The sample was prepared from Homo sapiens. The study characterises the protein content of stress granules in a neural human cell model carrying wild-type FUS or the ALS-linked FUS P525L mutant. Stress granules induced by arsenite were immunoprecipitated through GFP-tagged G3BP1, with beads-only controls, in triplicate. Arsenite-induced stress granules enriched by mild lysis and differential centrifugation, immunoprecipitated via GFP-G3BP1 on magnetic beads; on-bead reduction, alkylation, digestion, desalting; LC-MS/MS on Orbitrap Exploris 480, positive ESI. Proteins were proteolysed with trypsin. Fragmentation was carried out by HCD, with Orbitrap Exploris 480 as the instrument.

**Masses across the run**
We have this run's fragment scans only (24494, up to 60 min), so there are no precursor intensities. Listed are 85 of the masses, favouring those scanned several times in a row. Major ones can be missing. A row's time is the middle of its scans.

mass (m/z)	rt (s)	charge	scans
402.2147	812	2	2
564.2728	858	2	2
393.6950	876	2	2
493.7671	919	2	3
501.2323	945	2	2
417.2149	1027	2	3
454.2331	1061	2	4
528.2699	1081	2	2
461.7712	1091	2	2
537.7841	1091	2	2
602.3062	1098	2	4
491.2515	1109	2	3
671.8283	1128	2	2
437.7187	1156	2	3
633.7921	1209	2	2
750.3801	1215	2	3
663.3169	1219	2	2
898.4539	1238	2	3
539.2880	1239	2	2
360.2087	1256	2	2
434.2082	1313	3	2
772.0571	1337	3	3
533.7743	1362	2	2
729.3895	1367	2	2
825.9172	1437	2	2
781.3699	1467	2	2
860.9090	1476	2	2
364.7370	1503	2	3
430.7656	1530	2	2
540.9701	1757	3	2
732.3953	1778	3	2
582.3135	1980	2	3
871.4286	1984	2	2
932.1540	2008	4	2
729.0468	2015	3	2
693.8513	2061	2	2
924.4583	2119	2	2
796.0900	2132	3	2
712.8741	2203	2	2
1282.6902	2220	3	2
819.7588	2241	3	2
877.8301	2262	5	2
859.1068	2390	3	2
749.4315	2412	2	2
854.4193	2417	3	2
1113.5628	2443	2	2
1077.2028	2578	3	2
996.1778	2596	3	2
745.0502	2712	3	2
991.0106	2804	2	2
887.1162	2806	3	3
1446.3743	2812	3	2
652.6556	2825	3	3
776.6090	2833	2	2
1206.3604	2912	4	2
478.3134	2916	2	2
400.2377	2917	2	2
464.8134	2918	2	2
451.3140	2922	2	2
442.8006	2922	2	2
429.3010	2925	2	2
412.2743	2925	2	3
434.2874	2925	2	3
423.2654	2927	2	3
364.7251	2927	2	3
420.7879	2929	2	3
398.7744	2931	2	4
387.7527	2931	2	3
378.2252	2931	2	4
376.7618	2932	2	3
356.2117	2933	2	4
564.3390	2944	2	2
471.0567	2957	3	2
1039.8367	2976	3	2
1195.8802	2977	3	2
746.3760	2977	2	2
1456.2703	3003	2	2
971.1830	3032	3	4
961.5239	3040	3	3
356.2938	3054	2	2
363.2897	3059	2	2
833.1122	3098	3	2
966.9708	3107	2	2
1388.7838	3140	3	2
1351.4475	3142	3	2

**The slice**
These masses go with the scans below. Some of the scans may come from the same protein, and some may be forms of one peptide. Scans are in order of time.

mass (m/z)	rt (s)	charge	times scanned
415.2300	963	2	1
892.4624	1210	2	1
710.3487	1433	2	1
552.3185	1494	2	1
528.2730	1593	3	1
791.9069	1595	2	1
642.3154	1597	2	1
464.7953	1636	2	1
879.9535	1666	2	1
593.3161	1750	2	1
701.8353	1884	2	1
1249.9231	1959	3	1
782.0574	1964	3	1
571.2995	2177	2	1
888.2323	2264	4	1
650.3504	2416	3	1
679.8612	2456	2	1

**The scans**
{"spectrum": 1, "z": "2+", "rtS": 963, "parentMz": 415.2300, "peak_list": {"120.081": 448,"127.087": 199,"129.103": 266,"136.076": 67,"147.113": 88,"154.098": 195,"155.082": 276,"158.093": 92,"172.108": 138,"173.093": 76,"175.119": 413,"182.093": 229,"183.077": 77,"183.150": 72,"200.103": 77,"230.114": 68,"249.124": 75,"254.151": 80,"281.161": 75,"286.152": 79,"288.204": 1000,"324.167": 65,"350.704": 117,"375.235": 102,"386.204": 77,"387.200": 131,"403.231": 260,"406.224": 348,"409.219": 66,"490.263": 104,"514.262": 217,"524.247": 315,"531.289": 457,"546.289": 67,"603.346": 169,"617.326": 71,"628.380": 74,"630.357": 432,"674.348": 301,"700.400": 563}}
Identified fragments: 175.119 y1 +R | 288.204 y2 +L | 403.231 y3 +D | 531.289 y4 +Q | 630.357 y5 +V | 200.103 b2 +QA | 158.093 y1-NH3 | 386.204 y3-NH3 | 514.262 y4-NH3 | 182.093 b2-H2O | 183.077 b2-NH3 | 281.161 b3-H2O | 409.219 b4-H2O | 524.247 b5-H2O | 172.108 a2 | 406.224 p-H2O²⁺
Peptide candidates:
- QAVQDLR - firm
Protein: Centrosome-associated protein CEP250 (CEP250, Q9BV73)

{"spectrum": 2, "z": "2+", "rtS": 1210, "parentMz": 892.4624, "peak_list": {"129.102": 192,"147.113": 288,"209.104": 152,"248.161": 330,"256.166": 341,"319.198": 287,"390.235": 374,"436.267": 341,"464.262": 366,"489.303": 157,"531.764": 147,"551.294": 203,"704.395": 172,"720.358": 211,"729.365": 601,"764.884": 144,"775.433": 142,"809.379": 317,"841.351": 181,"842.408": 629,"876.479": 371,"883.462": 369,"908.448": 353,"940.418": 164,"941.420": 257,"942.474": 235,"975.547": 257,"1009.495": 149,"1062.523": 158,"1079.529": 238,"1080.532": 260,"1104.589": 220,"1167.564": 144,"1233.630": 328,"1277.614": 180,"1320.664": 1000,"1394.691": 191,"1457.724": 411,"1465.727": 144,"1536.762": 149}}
Identified fragments: 147.113 y1 +K | 248.161 y2 +T | 319.198 y3 +A | 390.235 y4 +A | 489.303 y5 +V | 704.395 y7 +SQ | 775.433 y8 +A | 876.479 y9 +T | 975.547 y10 +V | 1104.589 y11 +E | 1233.630 y12 +E | 1320.664 y13 +S | 1457.724 y14 +H | 729.365 y14²⁺ | 764.884 y15²⁺ +A | 256.166 b3 +AAL | 464.262 b5 +AH | 551.294 b6 +S | 809.379 b8 +EE | 908.448 b9 +V | 1009.495 b10 +T | 1080.532 b11 +A | 1167.564 b12 +S | 1394.691 b14 +QV | 1465.727 b15 +A | 1536.762 b16 +A | 129.102 y1-H2O | 720.358 y14-H2O²⁺ | 1062.523 b11-H2O | 531.764 b11-H2O²⁺ | 1277.614 b13-H2O | 436.267 a5 | 883.462 p-H2O²⁺ | 209.104 int. AH
Peptide candidates:
- AALAHSEEVTASQVAATK - firm
Protein: Plectin (PLEC, Q15149)

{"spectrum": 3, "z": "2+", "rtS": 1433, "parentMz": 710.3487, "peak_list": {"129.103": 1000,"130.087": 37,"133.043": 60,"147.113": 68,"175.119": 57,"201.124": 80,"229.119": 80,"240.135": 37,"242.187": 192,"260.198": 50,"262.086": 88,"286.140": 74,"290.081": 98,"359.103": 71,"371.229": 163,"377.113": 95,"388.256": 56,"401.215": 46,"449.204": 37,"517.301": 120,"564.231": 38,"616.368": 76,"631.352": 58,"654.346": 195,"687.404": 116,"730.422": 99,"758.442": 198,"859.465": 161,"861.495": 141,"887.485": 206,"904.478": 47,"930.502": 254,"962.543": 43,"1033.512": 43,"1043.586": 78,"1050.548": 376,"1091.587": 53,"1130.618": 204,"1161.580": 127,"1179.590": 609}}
Identified fragments: 175.119 y1 +R | 631.352 y5 | 730.422 y6 +V | 859.465 y7 +E | 930.502 y8 +A | 1043.586 y9 +L | 1130.618 y10 +S | 290.081 b2 +C[Carbamidomethyl]E | 377.113 b3 +S | 359.103 b3-H2O | 133.043 a1 | 262.086 a2
Peptide candidates:
- C[Carbamidomethyl]ESLAEVNTQLR - firm
Protein: Centrosome-associated protein CEP250 (CEP250, Q9BV73)

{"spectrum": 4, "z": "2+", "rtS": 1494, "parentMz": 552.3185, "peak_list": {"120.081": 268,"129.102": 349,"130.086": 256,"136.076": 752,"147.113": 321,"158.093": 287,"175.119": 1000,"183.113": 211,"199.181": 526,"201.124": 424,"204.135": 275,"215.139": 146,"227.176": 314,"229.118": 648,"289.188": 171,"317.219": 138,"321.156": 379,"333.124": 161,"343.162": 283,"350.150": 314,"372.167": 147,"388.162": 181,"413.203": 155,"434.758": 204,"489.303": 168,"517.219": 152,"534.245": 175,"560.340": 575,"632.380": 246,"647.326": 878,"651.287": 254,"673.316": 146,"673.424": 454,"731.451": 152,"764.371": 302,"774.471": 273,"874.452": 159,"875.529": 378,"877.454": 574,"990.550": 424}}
Identified fragments: 147.113 y1 +K | 560.340 y5 | 774.471 y7 +IT | 990.550 y9 +SE | 201.124 b2 +IS | 129.102 y1-H2O | 130.086 y1-NH3 | 183.113 b2-H2O
Peptide candidates:
- ISEITNIVSK - good

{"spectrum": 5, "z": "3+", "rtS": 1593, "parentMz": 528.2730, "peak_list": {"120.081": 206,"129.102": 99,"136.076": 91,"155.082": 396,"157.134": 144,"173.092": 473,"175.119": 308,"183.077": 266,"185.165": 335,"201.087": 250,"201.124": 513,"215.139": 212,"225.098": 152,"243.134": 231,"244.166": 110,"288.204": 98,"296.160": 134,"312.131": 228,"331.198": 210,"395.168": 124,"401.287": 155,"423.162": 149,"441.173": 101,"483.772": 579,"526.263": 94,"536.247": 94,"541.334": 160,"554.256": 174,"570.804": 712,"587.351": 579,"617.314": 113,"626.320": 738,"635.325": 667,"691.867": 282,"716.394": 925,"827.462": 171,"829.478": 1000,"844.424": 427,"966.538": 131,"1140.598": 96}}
Identified fragments: 175.119 y1 +R | 288.204 y2 +L | 401.287 y3 +L | 587.351 y5 +GE | 716.394 y6 +E | 829.478 y7 +L | 966.538 y8 +H | 483.772 y8²⁺ | 1140.598 y10 +SS | 570.804 y10²⁺ | 635.325 y11²⁺ +E | 691.867 y12²⁺ +L | 201.087 b2 +EA | 626.320 y11-H2O²⁺ | 183.077 b2-H2O | 296.160 b3-H2O | 173.092 a2 | 215.139 int. LE-CO | 225.098 int. SH | 243.134 int. LE | 312.131 int. SSH | 441.173 int. ESSH
Peptide candidates:
- EALESSHLEGELLR - firm
Protein: Centrosome-associated protein CEP250 (CEP250, Q9BV73)

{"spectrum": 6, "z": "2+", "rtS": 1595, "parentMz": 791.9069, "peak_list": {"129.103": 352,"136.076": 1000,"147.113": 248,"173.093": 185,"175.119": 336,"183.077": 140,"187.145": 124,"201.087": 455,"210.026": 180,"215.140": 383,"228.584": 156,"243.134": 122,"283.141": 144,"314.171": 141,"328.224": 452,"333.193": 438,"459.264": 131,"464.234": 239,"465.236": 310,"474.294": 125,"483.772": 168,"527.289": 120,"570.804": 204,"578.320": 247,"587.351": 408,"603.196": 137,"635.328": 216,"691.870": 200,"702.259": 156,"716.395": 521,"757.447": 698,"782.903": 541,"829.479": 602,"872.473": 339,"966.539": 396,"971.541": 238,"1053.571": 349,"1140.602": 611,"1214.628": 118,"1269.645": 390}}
The same neutral mass as scan 5, in a different charge state and at about the same time. Recurring here: scan 5's y6, y7, y8, y8²⁺, y10, y10²⁺, y11²⁺ and y12²⁺.
Identified fragments: 175.119 y1 +R | 587.351 y5 | 716.395 y6 +E | 829.479 y7 +L | 966.539 y8 +H | 483.772 y8²⁺ | 1053.571 y9 +S | 527.289 y9²⁺ | 1140.602 y10 +S | 570.804 y10²⁺ | 1269.645 y11 +E | 635.328 y11²⁺ | 691.870 y12²⁺ +L | 201.087 b2 +EA | 314.171 b3 +L | 183.077 b2-H2O | 173.093 a2 | 782.903 p-H2O²⁺ | 215.140 int. LE-CO | 243.134 int. LE
Peptide candidates:
- EALESSHLEGELLR - firm
Protein: Centrosome-associated protein CEP250 (CEP250, Q9BV73)

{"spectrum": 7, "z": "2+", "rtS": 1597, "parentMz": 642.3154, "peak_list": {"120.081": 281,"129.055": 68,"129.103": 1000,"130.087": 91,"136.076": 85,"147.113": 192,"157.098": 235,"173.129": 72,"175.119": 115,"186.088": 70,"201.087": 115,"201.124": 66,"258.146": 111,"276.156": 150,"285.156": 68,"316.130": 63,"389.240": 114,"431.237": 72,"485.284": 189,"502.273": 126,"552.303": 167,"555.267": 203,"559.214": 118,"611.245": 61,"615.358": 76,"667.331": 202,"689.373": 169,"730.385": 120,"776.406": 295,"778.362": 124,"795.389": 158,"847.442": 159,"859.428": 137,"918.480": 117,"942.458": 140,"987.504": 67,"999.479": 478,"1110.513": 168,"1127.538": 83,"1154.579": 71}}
Identified fragments: 147.113 y1 +K | 276.156 y2 +E | 389.240 y3 +I | 552.303 y4 +Y | 667.331 y5 +D | 795.389 y6 +Q | 942.458 y7 +F | 999.479 y8 +G | 1127.538 y9 +Q | 157.098 b2 +GV | 285.156 b3 +Q | 130.087 y1-NH3 | 258.146 y2-H2O | 778.362 y6-NH3 | 1110.513 y9-NH3 | 555.267 y9-H2O²⁺ | 129.103 a2 | 186.088 int. QG | 120.081 immonium F | 136.076 immonium Y
Peptide candidates:
- GVQGFQDYIEK - good
Protein: Constitutive coactivator of PPAR-gamma-like protein 1 (FAM120A, Q9NZB2)

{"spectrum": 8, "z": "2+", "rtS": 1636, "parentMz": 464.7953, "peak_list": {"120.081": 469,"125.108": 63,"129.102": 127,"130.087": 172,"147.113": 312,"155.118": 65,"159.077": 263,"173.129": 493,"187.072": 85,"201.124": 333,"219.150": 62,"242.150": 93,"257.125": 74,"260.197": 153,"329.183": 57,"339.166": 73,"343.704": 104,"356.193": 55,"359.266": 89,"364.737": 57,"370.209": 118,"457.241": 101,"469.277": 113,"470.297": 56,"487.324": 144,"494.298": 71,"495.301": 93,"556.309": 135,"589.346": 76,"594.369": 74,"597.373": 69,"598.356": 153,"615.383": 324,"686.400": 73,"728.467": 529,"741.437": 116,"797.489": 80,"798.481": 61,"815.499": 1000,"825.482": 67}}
Identified fragments: 147.113 y1 +K | 260.197 y2 +I | 359.266 y3 +V | 487.324 y4 +Q | 615.383 y5 +Q | 728.467 y6 +L | 364.737 y6²⁺ | 815.499 y7 +S | 201.124 b2 +LS | 129.102 y1-H2O | 130.087 y1-NH3 | 470.297 y4-NH3 | 598.356 y5-NH3 | 797.489 y7-H2O | 173.129 a2 | 242.150 int. LQ | 257.125 int. QQ | 329.183 int. SLQ | 356.193 int. QQV | 370.209 int. LQQ | 457.241 int. SLQQ | 469.277 int. LQQV
Peptide candidates:
- LSLQQVIK - firm
Protein: Centrosome-associated protein CEP250 (CEP250, Q9BV73)

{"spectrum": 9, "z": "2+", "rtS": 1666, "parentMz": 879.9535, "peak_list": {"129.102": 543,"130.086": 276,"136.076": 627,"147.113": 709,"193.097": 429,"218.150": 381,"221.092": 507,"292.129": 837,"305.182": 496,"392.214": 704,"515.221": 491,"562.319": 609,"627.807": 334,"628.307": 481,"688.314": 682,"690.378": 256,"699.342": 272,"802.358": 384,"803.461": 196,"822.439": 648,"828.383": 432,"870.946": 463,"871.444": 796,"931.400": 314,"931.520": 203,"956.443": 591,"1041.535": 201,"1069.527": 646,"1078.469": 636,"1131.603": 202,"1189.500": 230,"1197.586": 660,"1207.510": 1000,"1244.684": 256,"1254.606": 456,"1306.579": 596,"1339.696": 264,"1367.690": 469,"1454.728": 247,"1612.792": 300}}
Identified fragments: 147.113 y1 +K | 218.150 y2 +A | 305.182 y3 +S | 392.214 y4 +S | 562.319 y6 +GL | 690.378 y7 +Q | 803.461 y8 +L | 931.520 y9 +Q | 1131.603 y11 +AE | 1244.684 y12 +L | 822.439 y15²⁺ +RQD | 515.221 b4 | 628.307 b5 +L | 699.342 b6 +A | 828.383 b7 +E | 956.443 b8 +Q | 1069.527 b9 +L | 1197.586 b10 +Q | 1254.606 b11 +G | 627.807 b11²⁺ | 1367.690 b12 +L | 1454.728 b13 +S | 1612.792 b15 +SA | 129.102 y1-H2O | 130.086 y1-NH3 | 1041.535 a9 | 1339.696 a12 | 870.946 p-H2O²⁺ | 871.444 p-NH3²⁺
Peptide candidates:
- DRQDLAEQLQGLSSAK - firm
Protein: Centrosome-associated protein CEP250 (CEP250, Q9BV73)

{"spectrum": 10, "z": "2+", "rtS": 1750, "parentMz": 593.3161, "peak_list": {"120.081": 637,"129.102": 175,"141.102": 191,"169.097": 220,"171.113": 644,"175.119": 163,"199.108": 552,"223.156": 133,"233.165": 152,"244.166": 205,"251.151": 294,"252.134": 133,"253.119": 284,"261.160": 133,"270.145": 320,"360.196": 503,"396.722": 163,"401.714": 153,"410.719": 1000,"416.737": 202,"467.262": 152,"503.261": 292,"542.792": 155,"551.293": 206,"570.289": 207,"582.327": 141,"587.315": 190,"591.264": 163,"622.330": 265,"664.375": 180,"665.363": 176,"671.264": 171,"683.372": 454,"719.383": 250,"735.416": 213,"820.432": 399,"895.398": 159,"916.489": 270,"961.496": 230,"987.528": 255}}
Identified fragments: 253.119 y2 +FS | 503.261 y4 +HI | 916.489 y8 | 987.528 y9 +A | 542.792 y10²⁺ +P | 199.108 b2 +TP | 270.145 b3 +A | 570.289 b6 +TQA | 683.372 b7 +I | 820.432 b8 +H | 410.719 b8²⁺ | 467.262 b9²⁺ +I | 252.134 b3-H2O | 665.363 b7-H2O | 401.714 b8-H2O²⁺ | 171.113 a2 | 141.102 int. PA-CO | 169.097 int. PA | 223.156 int. IH-CO | 233.165 int. IF-CO | 251.151 int. IH | 261.160 int. IF | 582.327 int. PATQAI | 120.081 immonium F
Peptide candidates:
- TPATQAIHIFS - firm
Protein: RNA-binding protein MEX3D (MEX3D, Q86XN8)

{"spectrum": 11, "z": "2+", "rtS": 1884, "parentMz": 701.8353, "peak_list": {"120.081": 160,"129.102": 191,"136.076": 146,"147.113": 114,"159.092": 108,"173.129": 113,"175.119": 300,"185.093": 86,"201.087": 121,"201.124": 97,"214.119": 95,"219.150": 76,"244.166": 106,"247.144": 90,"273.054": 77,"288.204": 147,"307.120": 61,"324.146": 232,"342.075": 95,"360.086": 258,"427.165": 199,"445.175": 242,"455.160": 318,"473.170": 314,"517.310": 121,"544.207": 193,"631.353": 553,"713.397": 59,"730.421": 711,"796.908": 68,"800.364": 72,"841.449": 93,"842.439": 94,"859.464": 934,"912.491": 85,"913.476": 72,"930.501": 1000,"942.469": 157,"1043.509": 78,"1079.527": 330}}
Against scan 3, the neutral mass is about 17.03 Da lighter. Shared peaks include that scan's y1, y5, y6, y7 and y8. Moved by the same mass: scan 3's b2 to 273.054, b3 to 360.086.
Identified fragments: 175.119 y1 +R | 288.204 y2 +L | 517.310 y4 +TQ | 631.353 y5 +N | 730.421 y6 +V | 859.464 y7 +E | 930.501 y8 +A | 273.054 b2 +C[Pyro-carbamidomethyl]E | 360.086 b3 +S | 473.170 b4 +L | 544.207 b5 +A | 713.397 y6-NH3 | 841.449 y7-H2O | 842.439 y7-NH3 | 912.491 y8-H2O | 913.476 y8-NH3 | 342.075 b3-H2O | 455.160 b4-H2O | 445.175 a4 | 173.129 int. SL-CO | 201.087 int. AE | 201.124 int. SL | 214.119 int. VN
Peptide candidates:
- C[Pyro-carbamidomethyl]ESLAEVNTQLR - fair
Protein: Centrosome-associated protein CEP250 (CEP250, Q9BV73), if the peptide is right

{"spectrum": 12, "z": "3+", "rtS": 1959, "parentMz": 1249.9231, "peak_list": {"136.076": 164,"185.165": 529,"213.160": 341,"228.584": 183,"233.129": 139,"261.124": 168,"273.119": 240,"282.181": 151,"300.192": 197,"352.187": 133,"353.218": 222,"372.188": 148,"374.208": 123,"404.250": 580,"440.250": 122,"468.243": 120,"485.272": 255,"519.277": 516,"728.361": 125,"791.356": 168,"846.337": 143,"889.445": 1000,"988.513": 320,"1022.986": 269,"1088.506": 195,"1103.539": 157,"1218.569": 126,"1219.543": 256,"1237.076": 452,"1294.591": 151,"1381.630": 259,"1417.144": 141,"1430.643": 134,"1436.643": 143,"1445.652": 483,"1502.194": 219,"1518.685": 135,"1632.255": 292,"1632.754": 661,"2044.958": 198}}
Identified fragments: 404.250 y4 | 519.277 y5 +N[Deamidated] | 889.445 y8 +PC[Carbamidomethyl]I | 988.513 y9 +V | 1103.539 y10 +D | 1218.569 y11 +D | 1381.630 y12 +Y | 1518.685 y13 +H | 1237.076 y23²⁺ | 213.160 b2 +VI | 300.192 b3 +S | 485.272 b5 +AN | 2044.958 b21 | 1022.986 b21²⁺ | 1436.643 y28-NH3²⁺ | 282.181 b3-H2O | 353.218 b4-H2O | 468.243 b5-NH3 | 728.361 b7-NH3 | 185.165 a2 | 233.129 int. PY-CO | 261.124 int. PY | 273.119 int. SAN | 374.208 int. PYL | 136.076 immonium Y
Peptide candidates:
- VISANPYLGGTSNGYAHPSGTALHYDDVPC[Carbamidomethyl]IN[Deamidated]GSLK picked at isotope +1 - good
Protein: Actin filament-associated protein 1 (AFAP1, Q8N556)

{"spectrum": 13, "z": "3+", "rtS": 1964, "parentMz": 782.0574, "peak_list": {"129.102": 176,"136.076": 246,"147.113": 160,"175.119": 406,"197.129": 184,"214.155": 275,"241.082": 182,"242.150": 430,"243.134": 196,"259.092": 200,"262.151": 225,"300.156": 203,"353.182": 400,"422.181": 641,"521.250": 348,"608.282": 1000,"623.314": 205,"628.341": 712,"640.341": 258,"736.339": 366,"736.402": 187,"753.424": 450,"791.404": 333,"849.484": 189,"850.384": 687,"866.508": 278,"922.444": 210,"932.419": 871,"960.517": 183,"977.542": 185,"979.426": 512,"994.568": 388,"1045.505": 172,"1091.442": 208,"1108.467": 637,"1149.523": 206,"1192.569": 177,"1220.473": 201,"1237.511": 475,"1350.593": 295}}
Identified fragments: 175.119 y1 +R | 262.151 y2 +S | 422.181 y3 +C[Carbamidomethyl] | 521.250 y4 +V | 608.282 y5 +S | 736.339 y6 +Q | 850.384 y7 +N | 979.426 y8 +E | 1108.467 y9 +E | 1237.511 y10 +E | 1350.593 y11 +L | 640.341 b6 | 753.424 b7 +L | 866.508 b8 +L | 994.568 b9 +Q | 1091.442 y9-NH3 | 623.314 b6-NH3 | 736.402 b7-NH3 | 849.484 b8-NH3 | 977.542 b9-NH3 | 129.102 a2 | 214.155 int. QL-CO | 241.082 int. EE-H2O | 242.150 int. QL | 243.134 int. LE | 259.092 int. EE
Peptide candidates:
- VGLNQQLLQLEEENQSVC[Carbamidomethyl]SR - firm
Protein: Centrosome-associated protein CEP250 (CEP250, Q9BV73)

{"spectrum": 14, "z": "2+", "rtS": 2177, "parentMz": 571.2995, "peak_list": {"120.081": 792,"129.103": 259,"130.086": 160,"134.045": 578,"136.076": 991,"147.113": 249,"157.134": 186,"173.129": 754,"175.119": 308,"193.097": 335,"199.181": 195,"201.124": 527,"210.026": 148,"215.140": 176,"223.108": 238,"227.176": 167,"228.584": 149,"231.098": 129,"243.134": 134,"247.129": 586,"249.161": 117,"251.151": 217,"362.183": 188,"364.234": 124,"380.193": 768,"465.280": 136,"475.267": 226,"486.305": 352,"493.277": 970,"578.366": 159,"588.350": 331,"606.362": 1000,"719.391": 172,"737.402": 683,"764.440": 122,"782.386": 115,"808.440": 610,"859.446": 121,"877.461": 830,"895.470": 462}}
Identified fragments: 134.045 y1 +D | 247.129 y2 +L | 243.134 b2 +EL | 380.193 b3 +H | 493.277 b4 +L | 606.362 b5 +L | 737.402 b6 +M | 808.440 b7 +A | 895.470 b8 +S | 362.183 b3-H2O | 475.267 b4-H2O | 588.350 b5-H2O | 719.391 b6-H2O | 877.461 b8-H2O | 215.140 a2 | 465.280 a4 | 578.366 a5 | 173.129 int. SL-CO | 199.181 int. LL-CO | 201.124 int. SL | 227.176 int. LL | 251.151 int. LH | 364.234 int. LHL
Peptide candidates:
- ELHLLMASLD - firm
Protein: Katanin p80 WD40 repeat-containing subunit B1 (KATNB1, Q9BVA0)

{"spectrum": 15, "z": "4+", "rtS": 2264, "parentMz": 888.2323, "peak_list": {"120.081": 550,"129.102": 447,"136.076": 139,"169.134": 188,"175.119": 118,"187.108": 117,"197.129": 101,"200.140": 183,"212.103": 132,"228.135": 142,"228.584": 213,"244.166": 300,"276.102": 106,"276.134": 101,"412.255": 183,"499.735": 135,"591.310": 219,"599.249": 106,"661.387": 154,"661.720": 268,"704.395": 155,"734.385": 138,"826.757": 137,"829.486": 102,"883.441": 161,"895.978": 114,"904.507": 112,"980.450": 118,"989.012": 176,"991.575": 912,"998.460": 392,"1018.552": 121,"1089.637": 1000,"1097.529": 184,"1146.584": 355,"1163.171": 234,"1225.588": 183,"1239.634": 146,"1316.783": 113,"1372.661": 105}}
Identified fragments: 244.166 y2 +PK | 412.255 y4 +PA | 829.486 y16²⁺ | 991.575 y19²⁺ +PNL | 661.387 y19³⁺ | 1089.637 y21²⁺ +PV | 1163.171 y22²⁺ +F | 1018.552 y29³⁺ | 883.441 b9 | 998.460 b10 +D | 499.735 b10²⁺ | 1097.529 b11 +V | 1225.588 b12 +Q | 1372.661 b13 +F | 129.102 y1-H2O | 734.385 b8-H2O | 980.450 b10-H2O | 169.134 int. PV-CO | 197.129 int. PV | 200.140 int. AK | 212.103 int. PN | 228.135 int. VQ | 276.134 int. QF | 599.249 int. PSPAMD | 120.081 immonium F | 661.720 y19³⁺ isotope
Peptide candidates:
- EAAKPSPAMDVQFPVPNLEVLPRPPVVASTPAPK - good
Protein: Katanin p80 WD40 repeat-containing subunit B1 (KATNB1, Q9BVA0)

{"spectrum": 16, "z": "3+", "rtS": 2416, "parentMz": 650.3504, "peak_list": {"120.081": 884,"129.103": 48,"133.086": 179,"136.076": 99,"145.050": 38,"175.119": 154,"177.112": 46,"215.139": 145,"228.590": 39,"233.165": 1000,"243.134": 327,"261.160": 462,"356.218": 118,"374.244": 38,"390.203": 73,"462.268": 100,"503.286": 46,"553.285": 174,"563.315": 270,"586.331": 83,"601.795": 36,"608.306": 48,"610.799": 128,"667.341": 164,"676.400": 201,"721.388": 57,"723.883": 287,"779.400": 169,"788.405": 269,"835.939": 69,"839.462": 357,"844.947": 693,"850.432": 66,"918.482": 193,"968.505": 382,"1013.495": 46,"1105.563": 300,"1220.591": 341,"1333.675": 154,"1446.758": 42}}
Identified fragments: 175.119 y1 +R | 462.268 y4 +STV | 563.315 y5 +T | 676.400 y6 +L | 839.462 y7 +Y | 968.505 y8 +E | 1105.563 y9 +H | 553.285 y9²⁺ | 1220.591 y10 +D | 610.799 y10²⁺ | 1333.675 y11 +L | 667.341 y11²⁺ | 1446.758 y12 +L | 723.883 y12²⁺ | 788.405 y13²⁺ +E | 844.947 y14²⁺ +L | 918.482 y15²⁺ +F | 261.160 b2 +LF | 374.244 b3 +L | 503.286 b4 +E | 601.795 y10-H2O²⁺ | 779.400 y13-H2O²⁺ | 835.939 y14-H2O²⁺ | 233.165 a2 | 215.139 int. LT | 243.134 int. LE | 356.218 int. LEL | 390.203 int. FLE | 120.081 immonium F | 136.076 immonium Y
Peptide candidates:
- LFLELLDHEYLTSTVR - firm
Protein: Actin filament-associated protein 1 (AFAP1, Q8N556)

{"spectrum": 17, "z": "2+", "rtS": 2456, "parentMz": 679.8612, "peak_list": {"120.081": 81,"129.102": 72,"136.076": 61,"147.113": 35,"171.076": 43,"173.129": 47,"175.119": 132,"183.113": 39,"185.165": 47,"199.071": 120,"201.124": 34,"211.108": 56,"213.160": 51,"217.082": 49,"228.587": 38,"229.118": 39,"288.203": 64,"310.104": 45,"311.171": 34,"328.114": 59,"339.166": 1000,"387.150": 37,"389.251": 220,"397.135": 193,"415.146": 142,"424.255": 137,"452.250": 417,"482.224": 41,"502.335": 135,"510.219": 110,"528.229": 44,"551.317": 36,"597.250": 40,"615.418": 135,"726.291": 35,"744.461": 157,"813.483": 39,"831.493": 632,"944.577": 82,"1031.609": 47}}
Identified fragments: 175.119 y1 +R | 288.203 y2 +L | 389.251 y3 +T | 502.335 y4 +I | 615.418 y5 +L | 744.461 y6 +E | 831.493 y7 +S | 944.577 y8 +L | 1031.609 y9 +S | 199.071 b2 +[Gln->pyro-Glu]-QS | 328.114 b3 +E | 415.146 b4 +S | 528.229 b5 +L | 813.483 y7-H2O | 310.104 b3-H2O | 397.135 b4-H2O | 510.219 b5-H2O | 597.250 b6-H2O | 726.291 b7-H2O | 171.076 a2 | 387.150 a4 | 173.129 int. SL-CO | 183.113 int. SL-H2O | 201.124 int. SL | 217.082 int. SE
Peptide candidates:
- [Gln->pyro-Glu]-QSESLSELITLR - firm
Protein: Centrosome-associated protein CEP250 (CEP250, Q9BV73)

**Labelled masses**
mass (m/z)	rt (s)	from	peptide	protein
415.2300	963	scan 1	QAVQDLR	CEP250
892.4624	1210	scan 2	AALAHSEEVTASQVAATK	PLEC
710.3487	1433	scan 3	C[Carbamidomethyl]ESLAEVNTQLR	CEP250
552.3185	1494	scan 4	ISEITNIVSK	-
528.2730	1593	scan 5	EALESSHLEGELLR	CEP250
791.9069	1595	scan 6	EALESSHLEGELLR	CEP250
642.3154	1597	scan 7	GVQGFQDYIEK	FAM120A
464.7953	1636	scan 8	LSLQQVIK	CEP250
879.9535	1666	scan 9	DRQDLAEQLQGLSSAK	CEP250
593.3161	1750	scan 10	TPATQAIHIFS	MEX3D
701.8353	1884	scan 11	C[Pyro-carbamidomethyl]ESLAEVNTQLR (uncertain)	CEP250, if the peptide is right
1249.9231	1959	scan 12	VISANPYLGGTSNGYAHPSGTALHYDDVPC[Carbamidomethyl]IN[Deamidated]GSLK picked at isotope +1	AFAP1
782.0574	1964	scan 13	VGLNQQLLQLEEENQSVC[Carbamidomethyl]SR	CEP250
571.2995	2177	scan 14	ELHLLMASLD	KATNB1
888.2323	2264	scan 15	EAAKPSPAMDVQFPVPNLEVLPRPPVVASTPAPK	KATNB1
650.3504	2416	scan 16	LFLELLDHEYLTSTVR	AFAP1
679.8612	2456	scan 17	[Gln->pyro-Glu]-QSESLSELITLR	CEP250

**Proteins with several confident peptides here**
- Scans 1, 3, 5, 6, 8, 9, 13 and 17: 7 peptides of Centrosome-associated protein CEP250 (CEP250, Q9BV73). These scans cover residues 110-121, 339-346, 400-406, 535-560, 613-632 and 751-766 of its 2442 residues. Scan 11 may belong here too.
- Scans 12 and 16: 2 peptides of Actin filament-associated protein 1 (AFAP1, Q8N556). These scans cover residues 10-25 and 477-512 of its 730 residues.
- Scans 14 and 15: 2 peptides of Katanin p80 WD40 repeat-containing subunit B1 (KATNB1, Q9BVA0). These scans cover residues 416-449 and 646-655 of its 655 residues.